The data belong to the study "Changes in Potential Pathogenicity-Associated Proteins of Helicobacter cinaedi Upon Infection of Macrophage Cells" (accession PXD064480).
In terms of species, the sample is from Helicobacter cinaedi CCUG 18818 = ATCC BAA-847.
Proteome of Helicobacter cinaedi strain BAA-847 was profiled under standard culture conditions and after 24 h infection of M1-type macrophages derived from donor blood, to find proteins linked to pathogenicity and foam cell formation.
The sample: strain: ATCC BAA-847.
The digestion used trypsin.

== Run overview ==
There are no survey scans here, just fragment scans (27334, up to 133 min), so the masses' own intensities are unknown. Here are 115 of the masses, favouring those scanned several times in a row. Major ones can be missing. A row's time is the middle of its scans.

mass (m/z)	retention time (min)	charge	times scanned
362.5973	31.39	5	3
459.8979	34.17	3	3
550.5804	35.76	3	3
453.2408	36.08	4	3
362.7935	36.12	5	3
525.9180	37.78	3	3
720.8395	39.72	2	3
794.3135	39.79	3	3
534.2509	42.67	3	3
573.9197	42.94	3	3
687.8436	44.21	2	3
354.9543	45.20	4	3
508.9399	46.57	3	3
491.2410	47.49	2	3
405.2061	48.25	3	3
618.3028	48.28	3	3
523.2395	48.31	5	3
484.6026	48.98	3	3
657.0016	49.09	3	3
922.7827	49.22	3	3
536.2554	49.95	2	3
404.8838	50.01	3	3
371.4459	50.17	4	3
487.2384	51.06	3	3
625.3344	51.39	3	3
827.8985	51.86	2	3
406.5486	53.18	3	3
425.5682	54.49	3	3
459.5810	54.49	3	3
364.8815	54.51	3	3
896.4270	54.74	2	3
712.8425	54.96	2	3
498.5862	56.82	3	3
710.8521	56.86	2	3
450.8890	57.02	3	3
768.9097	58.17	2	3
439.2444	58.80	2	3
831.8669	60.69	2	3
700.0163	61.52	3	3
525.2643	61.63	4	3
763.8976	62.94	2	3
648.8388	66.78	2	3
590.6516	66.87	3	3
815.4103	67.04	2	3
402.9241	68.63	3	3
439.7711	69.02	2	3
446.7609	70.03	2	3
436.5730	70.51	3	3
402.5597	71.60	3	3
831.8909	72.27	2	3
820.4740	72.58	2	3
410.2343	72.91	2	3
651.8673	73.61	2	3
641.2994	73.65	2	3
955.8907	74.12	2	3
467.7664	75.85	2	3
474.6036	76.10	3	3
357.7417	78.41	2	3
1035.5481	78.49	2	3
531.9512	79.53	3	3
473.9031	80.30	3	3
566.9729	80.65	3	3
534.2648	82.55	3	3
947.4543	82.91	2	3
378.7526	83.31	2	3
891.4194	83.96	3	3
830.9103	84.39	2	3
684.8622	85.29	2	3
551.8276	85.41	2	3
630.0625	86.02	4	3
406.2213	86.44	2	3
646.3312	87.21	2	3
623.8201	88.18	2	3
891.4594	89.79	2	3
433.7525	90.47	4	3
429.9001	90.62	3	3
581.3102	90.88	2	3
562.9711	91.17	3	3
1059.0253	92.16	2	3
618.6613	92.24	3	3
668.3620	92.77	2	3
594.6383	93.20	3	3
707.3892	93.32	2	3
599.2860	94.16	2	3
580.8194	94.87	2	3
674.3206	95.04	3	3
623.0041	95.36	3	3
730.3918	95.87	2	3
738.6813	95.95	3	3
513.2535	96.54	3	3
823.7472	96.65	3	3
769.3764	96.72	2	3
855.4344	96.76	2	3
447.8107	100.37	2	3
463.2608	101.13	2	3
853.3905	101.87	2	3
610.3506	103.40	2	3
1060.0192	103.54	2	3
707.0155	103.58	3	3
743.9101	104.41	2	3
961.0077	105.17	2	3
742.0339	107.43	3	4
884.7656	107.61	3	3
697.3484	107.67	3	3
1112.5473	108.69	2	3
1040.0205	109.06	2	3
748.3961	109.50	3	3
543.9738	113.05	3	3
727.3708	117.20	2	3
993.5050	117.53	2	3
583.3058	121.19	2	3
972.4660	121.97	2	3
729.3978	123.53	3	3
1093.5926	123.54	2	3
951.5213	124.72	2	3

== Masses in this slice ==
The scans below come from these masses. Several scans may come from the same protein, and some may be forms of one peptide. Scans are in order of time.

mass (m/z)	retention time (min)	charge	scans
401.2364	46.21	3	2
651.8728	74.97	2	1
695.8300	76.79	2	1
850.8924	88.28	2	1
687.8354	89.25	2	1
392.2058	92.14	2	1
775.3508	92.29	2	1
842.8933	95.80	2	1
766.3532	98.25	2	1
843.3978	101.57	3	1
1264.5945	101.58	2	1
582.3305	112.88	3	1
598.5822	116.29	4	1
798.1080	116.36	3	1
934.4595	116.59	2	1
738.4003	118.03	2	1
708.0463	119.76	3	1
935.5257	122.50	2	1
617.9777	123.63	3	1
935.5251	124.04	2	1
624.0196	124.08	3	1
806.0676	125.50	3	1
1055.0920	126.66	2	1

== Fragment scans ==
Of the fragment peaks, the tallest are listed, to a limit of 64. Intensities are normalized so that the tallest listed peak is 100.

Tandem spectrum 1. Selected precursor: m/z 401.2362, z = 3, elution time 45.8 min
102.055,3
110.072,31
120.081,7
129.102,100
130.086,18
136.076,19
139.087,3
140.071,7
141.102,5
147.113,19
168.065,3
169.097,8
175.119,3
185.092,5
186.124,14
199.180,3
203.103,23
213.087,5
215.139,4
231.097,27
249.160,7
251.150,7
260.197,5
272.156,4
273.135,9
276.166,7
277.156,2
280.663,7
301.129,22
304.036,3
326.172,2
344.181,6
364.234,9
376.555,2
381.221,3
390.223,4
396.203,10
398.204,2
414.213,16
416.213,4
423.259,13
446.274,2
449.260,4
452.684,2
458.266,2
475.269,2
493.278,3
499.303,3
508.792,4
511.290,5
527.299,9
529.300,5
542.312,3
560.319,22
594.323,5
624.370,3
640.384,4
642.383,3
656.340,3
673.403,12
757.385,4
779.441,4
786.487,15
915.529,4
What each peak is: 147.113 [y1 +K]; 260.197 [y2 +I]; 423.259 [y3 +Y]; 560.319 [y4 +H]; 280.663 [y4^2+]; 673.403 [y5 +I]; 786.487 [y6 +L]; 915.529 [y7 +E]; 458.266 [y7^2+]; 508.792 [y8^2+ +T]; 186.124 [b2 +GK]; 416.213 [b4 +TE]; 529.300 [b5 +L]; 642.383 [b6 +I]; 779.441 [b7 +H]; 390.223 [b7^2+]; 129.102 [y1-18]; 130.086 [y1-17]; 449.260 [y7-18^2+]; 169.097 [b2-17]; 398.204 [b4-18]; 511.290 [b5-18]; 624.370 [b6-18]; 381.221 [b7-18^2+]; 326.172 [TEL-18 internal]; 344.181 [TEL internal]; 364.234 [LIH internal]; 414.213 [IHY internal]; 493.278 [ELIH internal]; 527.299 [LIHY internal]; 102.055 [E immonium]; 110.072 [H immonium]; 136.076 [Y immonium]
Putative IDs:
  GKTELIHYIK (0.99)
From: Phosphoenolpyruvate synthase (ppsA, A0AAI8QG50)

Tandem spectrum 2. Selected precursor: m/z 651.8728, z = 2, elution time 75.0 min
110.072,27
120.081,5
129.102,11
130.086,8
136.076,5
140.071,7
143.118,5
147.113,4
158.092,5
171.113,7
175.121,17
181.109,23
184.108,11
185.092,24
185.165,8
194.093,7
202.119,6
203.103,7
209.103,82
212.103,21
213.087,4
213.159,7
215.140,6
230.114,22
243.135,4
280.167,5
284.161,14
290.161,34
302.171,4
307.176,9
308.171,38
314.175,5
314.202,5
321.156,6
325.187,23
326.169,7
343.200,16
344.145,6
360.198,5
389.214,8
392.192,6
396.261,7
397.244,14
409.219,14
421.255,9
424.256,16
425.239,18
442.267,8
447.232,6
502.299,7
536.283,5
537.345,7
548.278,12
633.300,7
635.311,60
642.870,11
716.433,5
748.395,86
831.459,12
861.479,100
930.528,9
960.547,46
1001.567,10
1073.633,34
What each peak is: 175.121 [y1 +R]; 360.198 [y4 +GGA]; 447.232 [y5 +S]; 548.278 [y6 +T]; 635.311 [y7 +S]; 748.395 [y8 +L]; 861.479 [y9 +I]; 960.547 [y10 +V]; 1073.633 [y11 +L]; 230.114 [b2 +QT]; 343.200 [b3 +L]; 442.267 [b4 +V]; 158.092 [y1-17]; 212.103 [b2-18]; 213.087 [b2-17]; 325.187 [b3-18]; 326.169 [b3-17]; 424.256 [b4-18]; 425.239 [b4-17]; 537.345 [b5-18]; 202.119 [a2]; 642.870 [precursor-18^2+]; 185.165 [LV-28 internal]; 213.159 [LV internal]; 215.140 [TL internal]; 284.161 [LST-18 internal]; 302.171 [LST internal]
Putative IDs:
  QTLVILSTSGGAR (0.99)
From: Acetyl-coenzyme A carboxylase carboxyl transferase subunit beta (accD, A0AAI8MPN7)

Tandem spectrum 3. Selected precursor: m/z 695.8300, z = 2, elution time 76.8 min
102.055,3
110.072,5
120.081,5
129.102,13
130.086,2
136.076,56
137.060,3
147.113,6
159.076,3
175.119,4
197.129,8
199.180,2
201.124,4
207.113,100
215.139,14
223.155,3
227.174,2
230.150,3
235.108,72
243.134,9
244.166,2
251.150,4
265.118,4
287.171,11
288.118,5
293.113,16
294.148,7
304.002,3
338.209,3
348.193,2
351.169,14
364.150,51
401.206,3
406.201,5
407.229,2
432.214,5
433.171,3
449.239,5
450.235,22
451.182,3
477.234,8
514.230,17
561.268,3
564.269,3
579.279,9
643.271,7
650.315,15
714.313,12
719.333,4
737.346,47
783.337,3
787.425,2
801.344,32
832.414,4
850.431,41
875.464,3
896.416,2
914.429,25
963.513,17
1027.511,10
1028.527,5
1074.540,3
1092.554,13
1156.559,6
What each peak is: 147.113 [y1 +K]; 294.148 [y2 +M[+15.9949]]; 351.169 [y3 +G]; 514.230 [y4 +Y]; 643.271 [y5 +E]; 714.313 [y6 +A]; 801.344 [y7 +S]; 914.429 [y8 +L]; 1027.511 [y9 +I]; 1156.559 [y10 +E]; 235.108 [b2 +AY]; 364.150 [b3 +E]; 477.234 [b4 +I]; 129.102 [y1-18]; 130.086 [y1-17]; 230.150 [y2-64]; 287.171 [y3-64]; 450.235 [y4-64]; 579.279 [y5-64]; 650.315 [y6-64]; 737.346 [y7-64]; 783.337 [y7-18]; 850.431 [y8-64]; 896.416 [y8-18]; 963.513 [y9-64]; 1092.554 [y10-64]; 207.113 [a2]; 449.239 [a4]; 159.076 [SA internal]; 199.180 [IL-28 internal]; 201.124 [LS internal]; 215.139 [EI-28 internal]; 227.174 [IL internal]; 243.134 [EI internal]; 265.118 [YE-28 internal]; 288.118 [SAE internal]; 293.113 [YE internal]; 401.206 [LSAE internal]; 451.182 [SAEY internal]; 102.055 [E immonium]; 136.076 [Y immonium]
Putative IDs:
  AYEILSAEYGM[+15.9949]K (0.99)
From: Phosphoenolpyruvate synthase (ppsA, A0AAI8QG50)

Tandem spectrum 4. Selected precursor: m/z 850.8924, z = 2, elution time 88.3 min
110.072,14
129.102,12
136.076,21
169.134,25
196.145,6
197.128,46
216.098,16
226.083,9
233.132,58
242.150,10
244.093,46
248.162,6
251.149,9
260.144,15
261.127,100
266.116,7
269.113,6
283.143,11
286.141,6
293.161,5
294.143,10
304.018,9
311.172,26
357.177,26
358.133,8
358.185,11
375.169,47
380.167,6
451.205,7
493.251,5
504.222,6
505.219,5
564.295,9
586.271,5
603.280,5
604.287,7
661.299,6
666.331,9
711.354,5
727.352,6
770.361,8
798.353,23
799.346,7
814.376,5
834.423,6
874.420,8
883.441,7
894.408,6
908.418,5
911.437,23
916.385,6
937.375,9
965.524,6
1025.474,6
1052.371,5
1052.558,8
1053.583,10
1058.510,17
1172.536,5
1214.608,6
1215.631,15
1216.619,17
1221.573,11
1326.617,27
What each peak is: 269.113 [y2 +YS]; 666.331 [y5 +HLF]; 908.418 [y7 +NQ]; 1326.617 [y11]; 261.127 [b2 +M[+15.9949]L]; 375.169 [b3 +N]; 1172.536 [b10]; 197.128 [b2-64]; 311.172 [b3-64]; 233.132 [a2]; 380.167 [NQH internal]; 451.205 [ANQH internal]; 493.251 [NQHL internal]; 110.072 [H immonium]; 136.076 [Y immonium]
Putative IDs:
  M[+15.9949]LNPSYANQHLFYS (0.90)
From: Acetyl-coenzyme A carboxylase carboxyl transferase subunit beta (accD, A0AAI8MPN7)

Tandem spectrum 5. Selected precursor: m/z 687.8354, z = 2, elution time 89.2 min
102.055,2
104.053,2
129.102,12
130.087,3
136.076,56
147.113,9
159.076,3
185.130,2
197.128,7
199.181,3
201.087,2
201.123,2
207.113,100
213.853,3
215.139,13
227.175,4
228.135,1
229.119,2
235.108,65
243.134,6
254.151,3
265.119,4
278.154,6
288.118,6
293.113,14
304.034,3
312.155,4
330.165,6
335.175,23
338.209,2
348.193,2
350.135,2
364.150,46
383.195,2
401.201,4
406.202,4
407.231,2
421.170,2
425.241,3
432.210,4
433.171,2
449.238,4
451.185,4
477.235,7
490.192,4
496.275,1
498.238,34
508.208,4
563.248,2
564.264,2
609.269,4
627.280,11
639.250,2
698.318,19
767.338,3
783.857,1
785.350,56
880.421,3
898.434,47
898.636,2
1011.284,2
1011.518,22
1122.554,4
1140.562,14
Compared with scan 3, this peptide measures about 15.99 Da lighter. Recurring here: scan 3's b2, b3, b4 and y1. Moved by the same mass: scan 3's y2 to 278.154, y3 to 335.175, y4 to 498.238, y5 to 627.280, y6 to 698.318.
What each peak is: 147.113 [y1 +K]; 278.154 [y2 +M]; 335.175 [y3 +G]; 498.238 [y4 +Y]; 627.280 [y5 +E]; 698.318 [y6 +A]; 785.350 [y7 +S]; 898.434 [y8 +L]; 1011.518 [y9 +I]; 1140.562 [y10 +E]; 235.108 [b2 +AY]; 364.150 [b3 +E]; 477.235 [b4 +I]; 129.102 [y1-18]; 130.087 [y1-17]; 609.269 [y5-18]; 767.338 [y7-18]; 880.421 [y8-18]; 1122.554 [y10-18]; 207.113 [a2]; 449.238 [a4]; 159.076 [SA internal]; 199.181 [IL-28 internal]; 201.087 [AE internal]; 201.123 [LS internal]; 215.139 [EI-28 internal]; 227.175 [IL internal]; 243.134 [EI internal]; 265.119 [YE-28 internal]; 288.118 [SAE internal]; 293.113 [YE internal]; 350.135 [EYG internal]; 401.201 [LSAE internal]; 421.170 [AEYG internal]; 451.185 [SAEY internal]; 102.055 [E immonium]; 104.053 [M immonium]; 136.076 [Y immonium]
Putative IDs:
  AYEILSAEYGMK (0.99)
From: Phosphoenolpyruvate synthase (ppsA, A0AAI8QG50)

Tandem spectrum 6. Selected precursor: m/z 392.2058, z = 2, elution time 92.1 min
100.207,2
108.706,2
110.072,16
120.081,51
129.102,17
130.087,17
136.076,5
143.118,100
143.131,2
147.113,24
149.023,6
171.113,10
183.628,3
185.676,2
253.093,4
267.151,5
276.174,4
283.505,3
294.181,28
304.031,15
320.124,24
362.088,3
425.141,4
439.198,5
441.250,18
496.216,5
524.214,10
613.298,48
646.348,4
What each peak is: 147.113 [y1 +K]; 294.181 [y2 +F]; 441.250 [y3 +F]; 613.298 [y5 +GD]; 171.113 [b2 +GL]; 129.102 [y1-18]; 130.087 [y1-17]; 143.118 [a2]; 320.124 [GDF internal]; 120.081 [F immonium]
Putative IDs:
  GLGDFFK (0.98)
From: Acetyl-coenzyme A carboxylase carboxyl transferase subunit beta (accD, A0AAI8MPN7)

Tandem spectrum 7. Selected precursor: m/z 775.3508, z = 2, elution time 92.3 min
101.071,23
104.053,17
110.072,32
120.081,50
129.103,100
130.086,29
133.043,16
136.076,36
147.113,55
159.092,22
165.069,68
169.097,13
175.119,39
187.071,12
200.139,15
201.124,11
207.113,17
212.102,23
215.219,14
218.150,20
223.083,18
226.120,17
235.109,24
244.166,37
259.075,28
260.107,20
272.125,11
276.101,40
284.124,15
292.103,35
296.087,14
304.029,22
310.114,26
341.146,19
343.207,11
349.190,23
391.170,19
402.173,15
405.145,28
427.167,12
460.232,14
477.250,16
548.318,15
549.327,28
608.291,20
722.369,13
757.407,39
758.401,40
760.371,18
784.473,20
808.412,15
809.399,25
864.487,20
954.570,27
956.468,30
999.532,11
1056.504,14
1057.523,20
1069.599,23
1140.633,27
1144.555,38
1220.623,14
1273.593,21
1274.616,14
What each peak is: 147.113 [y1 +K]; 218.150 [y2 +A]; 349.190 [y3 +M]; 477.250 [y4 +Q]; 608.291 [y5 +M]; 808.412 [y7 +SL]; 276.101 [b2 +M[+15.9949]Q]; 405.145 [b3 +E]; 129.103 [y1-18]; 130.086 [y1-17]; 200.139 [y2-18]; 201.124 [y2-17]; 212.102 [b2-64]; 259.075 [b2-17]; 341.146 [b3-64]; 101.071 [Q immonium]; 104.053 [M immonium]; 120.081 [F immonium]
Putative IDs:
  M[+15.9949]QESTFSLMQMAK isolated at M+2 (0.95)
From: Acetyl-coenzyme A carboxylase carboxyl transferase subunit beta (accD, A0AAI8MPN7)

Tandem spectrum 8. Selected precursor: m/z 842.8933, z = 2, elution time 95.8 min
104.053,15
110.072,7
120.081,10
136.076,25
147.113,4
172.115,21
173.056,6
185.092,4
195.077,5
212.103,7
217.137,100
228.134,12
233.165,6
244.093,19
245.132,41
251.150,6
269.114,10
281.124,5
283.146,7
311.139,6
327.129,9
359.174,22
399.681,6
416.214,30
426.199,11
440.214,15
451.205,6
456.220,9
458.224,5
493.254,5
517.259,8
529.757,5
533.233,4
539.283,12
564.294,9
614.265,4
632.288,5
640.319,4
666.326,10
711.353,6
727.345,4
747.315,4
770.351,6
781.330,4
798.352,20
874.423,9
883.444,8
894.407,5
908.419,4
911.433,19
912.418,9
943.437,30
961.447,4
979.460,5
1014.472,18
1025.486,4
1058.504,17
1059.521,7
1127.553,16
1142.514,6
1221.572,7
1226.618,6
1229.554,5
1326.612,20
Compared with scan 4, this peptide measures about 16.00 Da lighter. Shared peaks include that scan's y2, y5, y7 and y11. Moved by the same mass: scan 4's b2 to 245.132, b3 to 359.174.
What each peak is: 269.114 [y2 +YS]; 666.326 [y5 +HLF]; 908.419 [y7 +NQ]; 979.460 [y8 +A]; 1142.514 [y9 +Y]; 1229.554 [y10 +S]; 1326.612 [y11 +P]; 245.132 [b2 +ML]; 359.174 [b3 +N]; 456.220 [b4 +P]; 961.447 [y8-18]; 217.137 [a2]; 451.205 [ANQH internal]; 533.233 [PSYAN internal]; 104.053 [M immonium]; 110.072 [H immonium]; 120.081 [F immonium]; 136.076 [Y immonium]
Putative IDs:
  MLNPSYANQHLFYS (0.99)
From: Acetyl-coenzyme A carboxylase carboxyl transferase subunit beta (accD, A0AAI8MPN7)
Probable co-eluting peptide: DGALTVIAPVDDTPGDK, 2+, precursor 842.42. Ions: 147.113 [y1]; 173.056 [b2]; 244.093 [b3]; 416.214 [y4]; 458.224 [b5]; 517.259 [y5]; 632.288 [y6]; 747.315 [y7]; 943.437 [y9]; 1014.472 [y10]; 1127.553 [y11]; 1226.618 [y12]

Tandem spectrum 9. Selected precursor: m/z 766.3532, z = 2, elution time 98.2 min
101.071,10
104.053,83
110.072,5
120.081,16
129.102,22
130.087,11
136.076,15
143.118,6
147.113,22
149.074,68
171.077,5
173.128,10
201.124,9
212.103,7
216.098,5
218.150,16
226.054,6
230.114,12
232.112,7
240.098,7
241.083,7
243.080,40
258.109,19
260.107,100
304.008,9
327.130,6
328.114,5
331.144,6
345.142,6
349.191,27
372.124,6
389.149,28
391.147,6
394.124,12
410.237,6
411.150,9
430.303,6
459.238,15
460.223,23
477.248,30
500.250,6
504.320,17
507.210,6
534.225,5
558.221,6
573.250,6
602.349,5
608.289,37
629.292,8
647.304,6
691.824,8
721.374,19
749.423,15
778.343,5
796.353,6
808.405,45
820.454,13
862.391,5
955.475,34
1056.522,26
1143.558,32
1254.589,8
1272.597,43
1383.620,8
What each peak is: 147.113 [y1 +K]; 218.150 [y2 +A]; 349.191 [y3 +M]; 477.248 [y4 +Q]; 608.289 [y5 +M]; 721.374 [y6 +L]; 808.405 [y7 +S]; 955.475 [y8 +F]; 1056.522 [y9 +T]; 1143.558 [y10 +S]; 1272.597 [y11 +E]; 260.107 [b2 +MQ]; 389.149 [b3 +E]; 129.102 [y1-18]; 130.087 [y1-17]; 201.124 [y2-17]; 459.238 [y4-18]; 460.223 [y4-17]; 1254.589 [y11-18]; 1383.620 [y12-17]; 691.824 [y12-18^2+]; 243.080 [b2-17]; 372.124 [b3-17]; 232.112 [a2]; 230.114 [QE-28 internal]; 240.098 [QE-18 internal]; 258.109 [QE internal]; 327.130 [QES-18 internal]; 331.144 [QMA internal]; 345.142 [QES internal]; 391.147 [MQM internal]; 101.071 [Q immonium]; 104.053 [M immonium]; 120.081 [F immonium]
Putative IDs:
  MQESTFSLMQMAK (0.99)
From: Acetyl-coenzyme A carboxylase carboxyl transferase subunit beta (accD, A0AAI8MPN7)

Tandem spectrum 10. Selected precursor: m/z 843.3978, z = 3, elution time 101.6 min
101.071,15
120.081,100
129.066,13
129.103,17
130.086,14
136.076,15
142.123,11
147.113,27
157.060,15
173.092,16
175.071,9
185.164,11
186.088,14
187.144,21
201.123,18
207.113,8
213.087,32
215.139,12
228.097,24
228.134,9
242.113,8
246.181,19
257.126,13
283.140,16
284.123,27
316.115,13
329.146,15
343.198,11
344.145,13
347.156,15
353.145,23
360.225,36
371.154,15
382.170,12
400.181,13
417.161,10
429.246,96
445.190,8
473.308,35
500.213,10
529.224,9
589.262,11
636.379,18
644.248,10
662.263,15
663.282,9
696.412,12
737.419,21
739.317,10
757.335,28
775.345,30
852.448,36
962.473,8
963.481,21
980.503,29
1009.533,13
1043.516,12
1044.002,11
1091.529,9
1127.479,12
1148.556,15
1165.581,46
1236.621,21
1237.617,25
What each peak is: 147.113 [y1 +K]; 246.181 [y2 +V]; 360.225 [y3 +N]; 473.308 [y4 +L]; 737.419 [y6 +TY]; 852.448 [y7 +D]; 980.503 [y8 +Q]; 1165.581 [y10 +GQ]; 1236.621 [y11 +A]; 175.071 [b2 +SS]; 347.156 [b4 +AT]; 662.263 [b7 +AED]; 775.345 [b8 +L]; 129.103 [y1-18]; 130.086 [y1-17]; 343.198 [y3-17]; 963.481 [y8-17]; 1148.556 [y10-17]; 157.060 [b2-18]; 228.097 [b3-18]; 329.146 [b4-18]; 400.181 [b5-18]; 529.224 [b6-18]; 644.248 [b7-18]; 757.335 [b8-18]; 1127.479 [b12-18]; 129.066 [AG internal]; 173.092 [AT internal]; 186.088 [GQ internal]; 213.087 [PD internal]; 228.134 [LN internal]; 257.126 [QQ internal]; 284.123 [PDA internal]; 316.115 [AED internal]; 371.154 [PDAS internal]; 417.161 [TAED internal]; 589.262 [PDASFA internal]; 101.071 [Q immonium]; 120.081 [F immonium]; 136.076 [Y immonium]; 1237.617 [y11 iso1]
Putative IDs:
  SSATAEDLPDASFAGQQDTYLNVK (0.99)
From: Phosphoenolpyruvate synthase (ppsA, A0AAI8QG50)

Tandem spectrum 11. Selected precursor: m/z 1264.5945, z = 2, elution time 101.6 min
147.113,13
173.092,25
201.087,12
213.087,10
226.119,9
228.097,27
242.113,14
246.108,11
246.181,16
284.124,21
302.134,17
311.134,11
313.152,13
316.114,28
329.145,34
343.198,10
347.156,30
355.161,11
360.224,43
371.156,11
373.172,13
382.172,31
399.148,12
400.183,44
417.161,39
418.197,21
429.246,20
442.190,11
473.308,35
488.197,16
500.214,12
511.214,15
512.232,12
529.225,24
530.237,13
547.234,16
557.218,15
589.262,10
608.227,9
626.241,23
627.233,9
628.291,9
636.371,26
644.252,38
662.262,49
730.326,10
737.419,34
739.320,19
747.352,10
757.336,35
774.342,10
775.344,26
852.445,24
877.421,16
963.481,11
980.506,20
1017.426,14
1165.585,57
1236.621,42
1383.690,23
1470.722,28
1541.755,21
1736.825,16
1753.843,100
The same neutral mass as scan 10, at another charge and at about the same time. Shared peaks include that scan's y2, y3, y4, y6, y7, y8, y10 and y11.
What each peak is: 147.113 [y1 +K]; 246.181 [y2 +V]; 360.224 [y3 +N]; 473.308 [y4 +L]; 636.371 [y5 +Y]; 737.419 [y6 +T]; 852.445 [y7 +D]; 980.506 [y8 +Q]; 1165.585 [y10 +GQ]; 1236.621 [y11 +A]; 1383.690 [y12 +F]; 1470.722 [y13 +S]; 1541.755 [y14 +A]; 1753.843 [y16 +PD]; 877.421 [y16^2+]; 246.108 [b3 +SSA]; 347.156 [b4 +T]; 418.197 [b5 +A]; 547.234 [b6 +E]; 662.262 [b7 +D]; 775.344 [b8 +L]; 343.198 [y3-17]; 963.481 [y8-17]; 1736.825 [y16-17]; 228.097 [b3-18]; 329.145 [b4-18]; 400.183 [b5-18]; 529.225 [b6-18]; 644.252 [b7-18]; 757.336 [b8-18]; 747.352 [a8]; 173.092 [AT internal]; 201.087 [AE internal]; 213.087 [PD internal]; 284.124 [PDA internal]; 302.134 [TAE internal]; 316.114 [AED internal]; 371.156 [PDAS internal]; 373.172 [ATAE internal]; 417.161 [TAED internal]; 589.262 [PDASFA internal]
Putative IDs:
  SSATAEDLPDASFAGQQDTYLNVK (0.99)
From: Phosphoenolpyruvate synthase (ppsA, A0AAI8QG50)

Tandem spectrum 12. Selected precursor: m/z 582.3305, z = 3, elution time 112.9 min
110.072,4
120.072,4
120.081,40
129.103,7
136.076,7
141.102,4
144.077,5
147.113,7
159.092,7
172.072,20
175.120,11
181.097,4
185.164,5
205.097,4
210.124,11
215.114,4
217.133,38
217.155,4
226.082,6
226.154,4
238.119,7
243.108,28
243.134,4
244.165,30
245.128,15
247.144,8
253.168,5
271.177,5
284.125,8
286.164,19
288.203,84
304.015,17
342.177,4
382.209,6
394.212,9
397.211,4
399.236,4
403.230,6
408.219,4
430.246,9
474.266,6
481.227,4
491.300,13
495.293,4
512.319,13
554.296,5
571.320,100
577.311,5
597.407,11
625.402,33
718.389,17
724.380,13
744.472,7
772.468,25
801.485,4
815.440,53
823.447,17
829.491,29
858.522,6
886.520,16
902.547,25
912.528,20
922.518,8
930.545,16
What each peak is: 175.120 [y1 +R]; 288.203 [y2 +L]; 403.230 [y3 +D]; 474.266 [y4 +A]; 571.320 [y5 +P]; 286.164 [y5^2+]; 718.389 [y6 +F]; 815.440 [y7 +P]; 408.219 [y7^2+]; 399.236 [b3 +IRE]; 512.319 [b4 +L]; 625.402 [b5 +I]; 772.468 [b6 +F]; 829.491 [b7 +G]; 930.545 [b8 +T]; 271.177 [y2-17]; 554.296 [y5-17]; 253.168 [b2-17]; 382.209 [b3-17]; 495.293 [b4-17]; 912.528 [b8-18]; 597.407 [a5]; 744.472 [a6]; 902.547 [a8]; 205.097 [FG internal]; 217.133 [PF-28 internal]; 243.134 [EL internal]; 245.128 [PF internal]; 284.125 [PAD internal]; 397.211 [PADL internal]; 120.081 [F immonium]
Putative IDs:
  IRELIFGTPFPADLR (0.99)
From: Phosphoenolpyruvate synthase (ppsA, A0AAI8QG50)
Probable co-eluting peptide: NGAVVFFWPK, 2+, precursor 582.81. Ions: 147.113 [y1]; 172.072 [b2]; 243.108 [b3]; 244.165 [y2]; 342.177 [b4]; 430.246 [y3]; 577.311 [y4]; 724.380 [y5]; 823.447 [y6]; 922.518 [y7]

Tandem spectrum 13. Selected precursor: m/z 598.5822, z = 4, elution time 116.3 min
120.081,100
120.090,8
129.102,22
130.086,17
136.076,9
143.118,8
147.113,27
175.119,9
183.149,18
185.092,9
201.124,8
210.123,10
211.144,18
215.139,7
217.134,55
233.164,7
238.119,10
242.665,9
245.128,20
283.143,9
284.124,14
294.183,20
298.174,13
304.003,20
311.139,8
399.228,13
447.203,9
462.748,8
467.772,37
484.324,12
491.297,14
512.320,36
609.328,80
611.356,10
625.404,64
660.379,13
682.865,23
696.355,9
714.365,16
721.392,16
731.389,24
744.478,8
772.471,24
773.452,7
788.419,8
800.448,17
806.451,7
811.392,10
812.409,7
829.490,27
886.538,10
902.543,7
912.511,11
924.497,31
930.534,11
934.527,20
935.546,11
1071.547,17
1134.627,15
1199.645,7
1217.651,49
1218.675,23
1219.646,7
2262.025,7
Relative to scan 12, the neutral mass is about 646.33 Da heavier. The peaks in common include scan 12's b3, b4, b5, b6, b7 and b8. Shifted by that mass, divided by the ion's charge: that scan's y2 to 934.527 (y7 here), y5 to 1217.651 (y10 here), y5^2+ to 609.328 (y10^2+ here), y7^2+ to 731.389 (y12^2+ here).
What each peak is: 147.113 [y1 +K]; 294.183 [y2 +F]; 934.527 [y7]; 467.772 [y7^2+]; 1217.651 [y10 +PAD]; 609.328 [y10^2+]; 682.865 [y11^2+ +F]; 731.389 [y12^2+ +P]; 399.228 [b3 +IRE]; 512.320 [b4 +L]; 625.404 [b5 +I]; 772.471 [b6 +F]; 829.490 [b7 +G]; 930.534 [b8 +T]; 129.102 [y1-18]; 130.086 [y1-17]; 1199.645 [y10-18]; 484.324 [a4]; 744.478 [a6]; 902.543 [a8]; 217.134 [PF-28 internal]; 245.128 [PF internal]; 284.124 [PAD internal]; 120.081 [F immonium]
Putative IDs:
  IRELIFGTPFPADLREEIFK (0.99)
From: Phosphoenolpyruvate synthase (ppsA, A0AAI8QG50)

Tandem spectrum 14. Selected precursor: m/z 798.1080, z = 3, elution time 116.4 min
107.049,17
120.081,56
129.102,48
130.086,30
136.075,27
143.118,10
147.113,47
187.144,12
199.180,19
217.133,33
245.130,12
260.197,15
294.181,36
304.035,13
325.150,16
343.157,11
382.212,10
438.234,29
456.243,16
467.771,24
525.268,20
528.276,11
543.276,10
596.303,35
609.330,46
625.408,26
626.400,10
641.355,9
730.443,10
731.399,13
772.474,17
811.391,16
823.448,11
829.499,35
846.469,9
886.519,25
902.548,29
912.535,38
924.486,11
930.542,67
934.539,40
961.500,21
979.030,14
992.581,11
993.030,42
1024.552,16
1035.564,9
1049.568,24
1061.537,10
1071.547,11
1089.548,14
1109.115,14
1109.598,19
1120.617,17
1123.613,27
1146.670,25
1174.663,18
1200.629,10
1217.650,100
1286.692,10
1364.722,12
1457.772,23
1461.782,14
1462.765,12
What each peak is: 147.113 [y1 +K]; 294.181 [y2 +F]; 934.539 [y7]; 467.771 [y7^2+]; 1049.568 [y8 +D]; 1120.617 [y9 +A]; 1217.650 [y10 +P]; 609.330 [y10^2+]; 1364.722 [y11 +F]; 1461.782 [y12 +P]; 731.399 [y12^2+]; 625.408 [b5]; 772.474 [b6 +F]; 829.499 [b7 +G]; 930.542 [b8 +T]; 1174.663 [b10 +PF]; 1457.772 [b13 +PAD]; 993.030 [b17^2+]; 129.102 [y1-18]; 130.086 [y1-17]; 1200.629 [y10-17]; 382.212 [b3-17]; 912.535 [b8-18]; 902.548 [a8]; 1146.670 [a10]; 217.133 [PF-28 internal]; 245.130 [PF internal]; 528.276 [LREE internal]; 120.081 [F immonium]
Putative IDs:
  IRELIFGTPFPADLREEIFK isolated at M+1 (0.99)
From: Phosphoenolpyruvate synthase (ppsA, A0AAI8QG50)

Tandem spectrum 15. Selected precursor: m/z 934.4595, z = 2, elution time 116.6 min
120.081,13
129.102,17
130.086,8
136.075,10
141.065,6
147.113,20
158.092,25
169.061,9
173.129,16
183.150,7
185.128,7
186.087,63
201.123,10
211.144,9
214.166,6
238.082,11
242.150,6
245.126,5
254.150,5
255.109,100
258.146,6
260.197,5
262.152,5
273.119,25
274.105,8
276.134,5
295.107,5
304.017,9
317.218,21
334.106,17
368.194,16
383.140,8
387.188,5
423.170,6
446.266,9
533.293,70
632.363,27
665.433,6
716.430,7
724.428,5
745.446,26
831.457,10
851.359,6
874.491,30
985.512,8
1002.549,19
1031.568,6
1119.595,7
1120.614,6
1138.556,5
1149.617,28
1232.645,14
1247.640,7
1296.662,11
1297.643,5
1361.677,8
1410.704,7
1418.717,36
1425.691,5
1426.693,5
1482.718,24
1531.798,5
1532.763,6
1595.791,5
What each peak is: 147.113 [y1 +K]; 260.197 [y2 +I]; 317.218 [y3 +G]; 446.266 [y4 +E]; 533.293 [y5 +S]; 632.363 [y6 +V]; 745.446 [y7 +L]; 874.491 [y8 +E]; 1002.549 [y9 +Q]; 1149.617 [y10 +F]; 1296.662 [y11 +M[+15.9949]]; 1425.691 [y12 +E]; 1482.718 [y13 +G]; 1595.791 [y14 +I]; 186.087 [b2 +NA]; 273.119 [b3 +S]; 129.102 [y1-18]; 130.086 [y1-17]; 985.512 [y9-17]; 1232.645 [y11-64]; 1418.717 [y13-64]; 1531.798 [y14-64]; 169.061 [b2-17]; 255.109 [b3-18]; 368.194 [b4-18]; 158.092 [a2]; 245.126 [a3]; 173.129 [SI-28 internal]; 201.123 [SI internal]; 258.146 [SIG internal]; 274.105 [SEG internal]; 276.134 [FQ internal]; 334.106 [GEM[+15.9949] internal]; 387.188 [SIGE internal]; 423.170 [M[+15.9949]FQ internal]; 120.081 [F immonium]; 1426.693 [y12 iso1]
Putative IDs:
  NASIGEM[+15.9949]FQELVSEGIK (0.99)
From: Phosphoenolpyruvate synthase (ppsA, A0AAI8QG50)

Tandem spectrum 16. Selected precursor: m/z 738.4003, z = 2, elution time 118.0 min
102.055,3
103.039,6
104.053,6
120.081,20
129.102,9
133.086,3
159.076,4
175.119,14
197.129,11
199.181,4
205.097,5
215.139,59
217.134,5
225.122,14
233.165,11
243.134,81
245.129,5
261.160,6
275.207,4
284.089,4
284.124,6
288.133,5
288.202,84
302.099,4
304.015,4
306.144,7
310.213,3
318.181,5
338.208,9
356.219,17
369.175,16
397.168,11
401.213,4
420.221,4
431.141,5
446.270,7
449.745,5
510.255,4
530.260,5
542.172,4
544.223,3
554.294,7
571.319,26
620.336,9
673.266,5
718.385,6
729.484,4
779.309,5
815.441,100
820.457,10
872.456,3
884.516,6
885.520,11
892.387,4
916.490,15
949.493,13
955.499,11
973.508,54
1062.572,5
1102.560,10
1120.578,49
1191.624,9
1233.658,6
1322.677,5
Relative to scan 12, the neutral mass is about 269.18 Da lighter. Recurring here: that scan's y1, y2, y5, y6 and y7. Shifted by that mass: that scan's b4 to 243.134 (b2 here), b5 to 356.219 (b3 here).
What each peak is: 175.119 [y1 +R]; 288.202 [y2 +L]; 571.319 [y5 +PAD]; 718.385 [y6 +F]; 815.441 [y7 +P]; 916.490 [y8 +T]; 973.508 [y9 +G]; 1120.578 [y10 +F]; 1233.658 [y11 +I]; 243.134 [b2 +EL]; 356.219 [b3 +I]; 554.294 [y5-17]; 449.745 [y8-18^2+]; 955.499 [y9-18]; 1102.560 [y10-18]; 225.122 [b2-18]; 338.208 [b3-18]; 102.055 [a1]; 215.139 [a2]; 159.076 [GT internal]; 205.097 [FG internal]; 217.134 [PF-28 internal]; 233.165 [IF-28 internal]; 245.129 [PF internal]; 261.160 [IF internal]; 284.124 [PAD internal]; 288.133 [FGT-18 internal]; 306.144 [FGT internal]; 318.181 [IFG internal]; 120.081 [F immonium]
Putative IDs:
  ELIFGTPFPADLR (0.99)
From: Phosphoenolpyruvate synthase (ppsA, A0AAI8QG50)

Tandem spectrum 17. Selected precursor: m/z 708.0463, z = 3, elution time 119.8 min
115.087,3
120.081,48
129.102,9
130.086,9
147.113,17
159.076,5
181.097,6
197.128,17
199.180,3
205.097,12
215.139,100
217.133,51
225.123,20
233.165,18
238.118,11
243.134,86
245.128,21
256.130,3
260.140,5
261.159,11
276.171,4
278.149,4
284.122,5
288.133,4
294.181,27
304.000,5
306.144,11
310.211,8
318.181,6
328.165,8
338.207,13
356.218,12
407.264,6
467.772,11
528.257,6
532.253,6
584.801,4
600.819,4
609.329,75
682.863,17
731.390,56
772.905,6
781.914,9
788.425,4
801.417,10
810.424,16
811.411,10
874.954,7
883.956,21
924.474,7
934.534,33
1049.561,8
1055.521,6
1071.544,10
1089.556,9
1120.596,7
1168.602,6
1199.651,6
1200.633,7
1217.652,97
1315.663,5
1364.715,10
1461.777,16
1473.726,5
Compared with scan 13, the neutral mass is about 269.18 Da lighter. Shared peaks include that scan's y1, y2, y7, y7^2+, y10, y10^2+, y11^2+ and y12^2+. Shifted by that mass: that scan's b4 to 243.134 (b2 here), b5 to 356.218 (b3 here).
What each peak is: 147.113 [y1 +K]; 294.181 [y2 +F]; 407.264 [y3 +I]; 934.534 [y7]; 467.772 [y7^2+]; 1049.561 [y8 +D]; 1120.596 [y9 +A]; 1217.652 [y10 +P]; 609.329 [y10^2+]; 1364.715 [y11 +F]; 682.863 [y11^2+]; 1461.777 [y12 +P]; 731.390 [y12^2+]; 781.914 [y13^2+ +T]; 810.424 [y14^2+ +G]; 883.956 [y15^2+ +F]; 243.134 [b2 +EL]; 356.218 [b3 +I]; 129.102 [y1-18]; 130.086 [y1-17]; 276.171 [y2-18]; 1199.651 [y10-18]; 1200.633 [y10-17]; 600.819 [y10-17^2+]; 772.905 [y13-18^2+]; 801.417 [y14-18^2+]; 874.954 [y15-18^2+]; 225.123 [b2-18]; 338.207 [b3-18]; 215.139 [a2]; 159.076 [GT internal]; 205.097 [FG internal]; 217.133 [PF-28 internal]; 233.165 [IF-28 internal]; 238.118 [GTP-18 internal]; 245.128 [PF internal]; 256.130 [GTP internal]; 261.159 [IF internal]; 284.122 [PAD internal]; 288.133 [FGT-18 internal]; 306.144 [FGT internal]; 318.181 [IFG internal]; 120.081 [F immonium]
Putative IDs:
  ELIFGTPFPADLREEIFK (0.99)
From: Phosphoenolpyruvate synthase (ppsA, A0AAI8QG50)

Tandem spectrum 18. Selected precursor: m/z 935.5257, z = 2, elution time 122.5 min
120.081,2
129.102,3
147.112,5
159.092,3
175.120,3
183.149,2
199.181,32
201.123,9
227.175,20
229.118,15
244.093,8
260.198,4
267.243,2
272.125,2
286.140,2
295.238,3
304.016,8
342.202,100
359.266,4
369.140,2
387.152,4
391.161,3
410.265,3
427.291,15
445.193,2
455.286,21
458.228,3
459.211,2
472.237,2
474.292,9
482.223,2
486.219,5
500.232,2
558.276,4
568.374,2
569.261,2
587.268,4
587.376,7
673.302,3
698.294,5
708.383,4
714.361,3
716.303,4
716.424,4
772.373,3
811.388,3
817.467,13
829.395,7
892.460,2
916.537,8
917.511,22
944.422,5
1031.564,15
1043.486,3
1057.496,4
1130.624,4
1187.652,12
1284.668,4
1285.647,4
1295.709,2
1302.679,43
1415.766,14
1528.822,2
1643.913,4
What each peak is: 147.112 [y1 +K]; 260.198 [y2 +L]; 359.266 [y3 +V]; 474.292 [y4 +D]; 587.376 [y5 +I]; 716.424 [y6 +E]; 817.467 [y7 +T]; 916.537 [y8 +V]; 1031.564 [y9 +D]; 1130.624 [y10 +V]; 1187.652 [y11 +G]; 1302.679 [y12 +D]; 1415.766 [y13 +L]; 708.383 [y13^2+]; 227.175 [b2 +II]; 342.202 [b3 +D]; 455.286 [b4 +L]; 568.374 [b5 +L]; 129.102 [y1-18]; 1284.668 [y12-18]; 1285.647 [y12-17]; 199.181 [a2]; 427.291 [a4]; 201.123 [VT internal]; 229.118 [ID internal]; 272.125 [DGV internal]; 286.140 [LDG internal]; 387.152 [DGVD internal]; 445.193 [DVTE internal]; 459.211 [TEID internal]
Putative IDs:
  IIDLLDGVDVTEIDVLK (0.99)
From: Phosphoenolpyruvate synthase (ppsA, A0AAI8QG50)

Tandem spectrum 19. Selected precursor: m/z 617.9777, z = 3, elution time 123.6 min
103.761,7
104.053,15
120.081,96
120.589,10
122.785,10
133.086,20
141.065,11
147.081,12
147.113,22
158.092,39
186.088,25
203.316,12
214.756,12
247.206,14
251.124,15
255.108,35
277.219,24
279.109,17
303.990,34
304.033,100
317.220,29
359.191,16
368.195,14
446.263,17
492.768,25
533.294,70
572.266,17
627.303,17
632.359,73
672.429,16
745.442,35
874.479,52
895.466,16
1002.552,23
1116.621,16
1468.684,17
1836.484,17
Compared with scan 15, this peptide measures about 15.99 Da lighter. Shared peaks include that scan's y1, y3, y4, y5, y6, y7, y8 and y9.
What each peak is: 147.113 [y1 +K]; 317.220 [y3 +GI]; 446.263 [y4 +E]; 533.294 [y5 +S]; 632.359 [y6 +V]; 745.442 [y7 +L]; 874.479 [y8 +E]; 1002.552 [y9 +Q]; 186.088 [b2 +NA]; 572.266 [b6]; 492.768 [y9-18^2+]; 255.108 [b3-18]; 368.195 [b4-18]; 158.092 [a2]; 104.053 [M immonium]; 120.081 [F immonium]
Putative IDs:
  NASIGEMFQELVSEGIK (0.99)
From: Phosphoenolpyruvate synthase (ppsA, A0AAI8QG50)

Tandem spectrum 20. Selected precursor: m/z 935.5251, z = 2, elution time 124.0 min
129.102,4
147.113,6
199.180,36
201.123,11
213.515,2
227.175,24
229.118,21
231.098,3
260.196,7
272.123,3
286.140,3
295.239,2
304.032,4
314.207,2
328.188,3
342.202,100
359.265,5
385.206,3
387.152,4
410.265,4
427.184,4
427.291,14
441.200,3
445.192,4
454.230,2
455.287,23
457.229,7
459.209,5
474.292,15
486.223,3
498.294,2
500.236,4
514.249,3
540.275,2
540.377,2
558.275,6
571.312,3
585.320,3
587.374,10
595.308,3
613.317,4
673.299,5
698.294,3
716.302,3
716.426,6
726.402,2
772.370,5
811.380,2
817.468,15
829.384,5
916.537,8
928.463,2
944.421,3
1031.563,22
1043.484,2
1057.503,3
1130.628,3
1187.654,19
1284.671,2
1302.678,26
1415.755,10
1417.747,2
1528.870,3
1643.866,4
The same precursor as scan 18, but 2 min later. Shared peaks include that scan's y6, y7, y8, y9, y10, y11, y12 and y13.
What each peak is: 147.113 [y1 +K]; 260.196 [y2 +L]; 359.265 [y3 +V]; 474.292 [y4 +D]; 587.374 [y5 +I]; 716.426 [y6 +E]; 817.468 [y7 +T]; 916.537 [y8 +V]; 1031.563 [y9 +D]; 1130.628 [y10 +V]; 1187.654 [y11 +G]; 1302.678 [y12 +D]; 1415.755 [y13 +L]; 1643.866 [y15 +DL]; 227.175 [b2 +II]; 342.202 [b3 +D]; 455.287 [b4 +L]; 129.102 [y1-18]; 585.320 [y11-18^2+]; 1284.671 [y12-18]; 199.180 [a2]; 314.207 [a3]; 427.291 [a4]; 201.123 [VT internal]; 229.118 [ID internal]; 231.098 [TE internal]; 272.123 [DGV internal]; 286.140 [LDG internal]; 328.188 [IDV internal]; 385.206 [LDGV internal]; 387.152 [DGVD internal]; 445.192 [DVTE internal]; 457.229 [DLLD internal]; 459.209 [TEID internal]
Putative IDs:
  IIDLLDGVDVTEIDVLK (0.99)
From: Phosphoenolpyruvate synthase (ppsA, A0AAI8QG50)

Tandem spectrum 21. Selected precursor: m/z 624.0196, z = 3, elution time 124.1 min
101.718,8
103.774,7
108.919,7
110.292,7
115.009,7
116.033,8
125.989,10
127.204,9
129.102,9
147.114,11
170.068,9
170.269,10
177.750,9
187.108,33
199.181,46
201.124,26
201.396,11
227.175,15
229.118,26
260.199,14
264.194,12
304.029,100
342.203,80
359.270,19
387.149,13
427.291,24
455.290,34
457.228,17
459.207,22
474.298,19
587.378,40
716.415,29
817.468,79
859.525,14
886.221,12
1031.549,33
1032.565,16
The same neutral mass as scan 18, at another charge, but 2 min later. Shared peaks include that scan's y1, y2, y3, y4, y5, y6, y7 and y9.
What each peak is: 147.114 [y1 +K]; 260.199 [y2 +L]; 359.270 [y3 +V]; 474.298 [y4 +D]; 587.378 [y5 +I]; 716.415 [y6 +E]; 817.468 [y7 +T]; 1031.549 [y9 +DV]; 227.175 [b2 +II]; 342.203 [b3 +D]; 455.290 [b4 +L]; 129.102 [y1-18]; 199.181 [a2]; 427.291 [a4]; 201.124 [VT internal]; 229.118 [ID internal]; 457.228 [DLLD internal]; 459.207 [TEID internal]
Putative IDs:
  IIDLLDGVDVTEIDVLK (0.99)
From: Phosphoenolpyruvate synthase (ppsA, A0AAI8QG50)

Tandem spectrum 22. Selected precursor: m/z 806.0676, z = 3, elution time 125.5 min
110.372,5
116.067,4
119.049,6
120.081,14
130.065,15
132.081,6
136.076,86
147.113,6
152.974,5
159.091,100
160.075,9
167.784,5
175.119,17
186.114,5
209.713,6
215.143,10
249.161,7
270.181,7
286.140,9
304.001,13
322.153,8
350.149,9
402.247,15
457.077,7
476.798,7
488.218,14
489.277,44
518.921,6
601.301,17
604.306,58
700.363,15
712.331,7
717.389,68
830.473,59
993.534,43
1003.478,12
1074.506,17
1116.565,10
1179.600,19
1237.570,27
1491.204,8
What each peak is: 175.119 [y1 +R]; 402.247 [y4 +GGI]; 489.277 [y5 +S]; 604.306 [y6 +D]; 717.389 [y7 +L]; 830.473 [y8 +L]; 993.534 [y9 +Y]; 1179.600 [y10 +W]; 700.363 [b7]; 1003.478 [b10 +TSD]; 1074.506 [b11 +A]; 1237.570 [b12 +Y]; 322.153 [YW-28 internal]; 350.149 [YW internal]; 601.301 [PN[+0.9840]GFAI internal]; 120.081 [F immonium]; 136.076 [Y immonium]; 159.091 [W immonium]
Putative IDs:
  VPN[+0.9840]GFAITSDAYWYLLDSGGIR (0.85)
From: Phosphoenolpyruvate synthase (ppsA, A0AAI8QG50)

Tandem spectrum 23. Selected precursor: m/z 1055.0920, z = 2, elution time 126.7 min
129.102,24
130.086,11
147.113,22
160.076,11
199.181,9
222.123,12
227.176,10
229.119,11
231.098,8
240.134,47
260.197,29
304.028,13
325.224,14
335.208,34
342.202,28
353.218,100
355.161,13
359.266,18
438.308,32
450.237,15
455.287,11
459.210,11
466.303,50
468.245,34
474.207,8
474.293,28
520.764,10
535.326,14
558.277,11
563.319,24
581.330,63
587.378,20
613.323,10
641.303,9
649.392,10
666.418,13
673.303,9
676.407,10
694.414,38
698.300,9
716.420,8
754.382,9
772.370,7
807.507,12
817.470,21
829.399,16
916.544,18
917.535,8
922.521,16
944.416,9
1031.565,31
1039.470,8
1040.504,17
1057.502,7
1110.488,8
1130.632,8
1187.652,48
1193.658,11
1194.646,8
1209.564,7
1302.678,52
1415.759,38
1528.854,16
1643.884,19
Against scan 21, this peptide measures about 239.13 Da heavier. Shared peaks include scan 21's y1, y2, y3, y4, y5, y6, y7 and y9. Shifted by that mass: scan 21's b2 to 466.303 (b4 here), b3 to 581.330 (b5 here), b4 to 694.414 (b6 here).
What each peak is: 147.113 [y1 +K]; 260.197 [y2 +L]; 359.266 [y3 +V]; 474.293 [y4 +D]; 587.378 [y5 +I]; 716.420 [y6 +E]; 817.470 [y7 +T]; 916.544 [y8 +V]; 1031.565 [y9 +D]; 1130.632 [y10 +V]; 1187.652 [y11 +G]; 1302.678 [y12 +D]; 1415.759 [y13 +L]; 1528.854 [y14 +L]; 1643.884 [y15 +D]; 240.134 [b2 +[-17.0265]-QK]; 353.218 [b3 +I]; 466.303 [b4 +I]; 581.330 [b5 +D]; 694.414 [b6 +L]; 807.507 [b7 +L]; 922.521 [b8 +D]; 129.102 [y1-18]; 130.086 [y1-17]; 222.123 [b2-18]; 335.208 [b3-18]; 563.319 [b5-18]; 676.407 [b6-18]; 325.224 [a3]; 438.308 [a4]; 666.418 [a6]; 199.181 [II-28 internal]; 227.176 [II internal]; 229.119 [ID internal]; 231.098 [TE internal]; 342.202 [IID internal]; 455.287 [IIDL internal]; 459.210 [TEID internal]
Putative IDs:
  [-17.0265]-QKIIDLLDGVDVTEIDVLK (0.99)
From: Phosphoenolpyruvate synthase (ppsA, A0AAI8QG50)

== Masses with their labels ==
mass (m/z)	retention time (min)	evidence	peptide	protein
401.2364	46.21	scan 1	GKTELIHYIK	ppsA
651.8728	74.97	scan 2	QTLVILSTSGGAR	accD
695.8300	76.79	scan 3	AYEILSAEYGM[+15.9949]K	ppsA
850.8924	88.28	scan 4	M[+15.9949]LNPSYANQHLFYS	accD
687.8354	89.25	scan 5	AYEILSAEYGMK	ppsA
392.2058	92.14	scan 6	GLGDFFK	accD
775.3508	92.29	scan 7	M[+15.9949]QESTFSLMQMAK isolated at M+2	accD
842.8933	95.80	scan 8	MLNPSYANQHLFYS	accD
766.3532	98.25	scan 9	MQESTFSLMQMAK	accD
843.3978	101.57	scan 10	SSATAEDLPDASFAGQQDTYLNVK	ppsA
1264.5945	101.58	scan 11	SSATAEDLPDASFAGQQDTYLNVK	ppsA
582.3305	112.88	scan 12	IRELIFGTPFPADLR	ppsA
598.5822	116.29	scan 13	IRELIFGTPFPADLREEIFK	ppsA
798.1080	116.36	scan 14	IRELIFGTPFPADLREEIFK isolated at M+1	ppsA
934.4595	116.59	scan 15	NASIGEM[+15.9949]FQELVSEGIK	ppsA
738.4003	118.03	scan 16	ELIFGTPFPADLR	ppsA
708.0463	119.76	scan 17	ELIFGTPFPADLREEIFK	ppsA
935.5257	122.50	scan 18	IIDLLDGVDVTEIDVLK	ppsA
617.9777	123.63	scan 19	NASIGEMFQELVSEGIK	ppsA
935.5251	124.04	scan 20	IIDLLDGVDVTEIDVLK	ppsA
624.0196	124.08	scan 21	IIDLLDGVDVTEIDVLK	ppsA
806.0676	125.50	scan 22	VPN[+0.9840]GFAITSDAYWYLLDSGGIR	ppsA
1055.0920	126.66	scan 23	[-17.0265]-QKIIDLLDGVDVTEIDVLK	ppsA

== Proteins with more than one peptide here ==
- Scans 1, 3, 5, 10, 11, 12, 13, 14, 15, 16, 17, 18, 19, 20, 21, 22 and 23: 11 peptides of Phosphoenolpyruvate synthase (ppsA, A0AAI8QG50). These scans cover residues 22-79, 85-116 and 124-157 of its 809 residues.
- Scans 2, 4, 6, 7, 8 and 9: 4 peptides of Acetyl-coenzyme A carboxylase carboxyl transferase subunit beta (accD, A0AAI8MPN7). These scans cover residues 2-8, 156-181 and 278-291 of its 291 residues.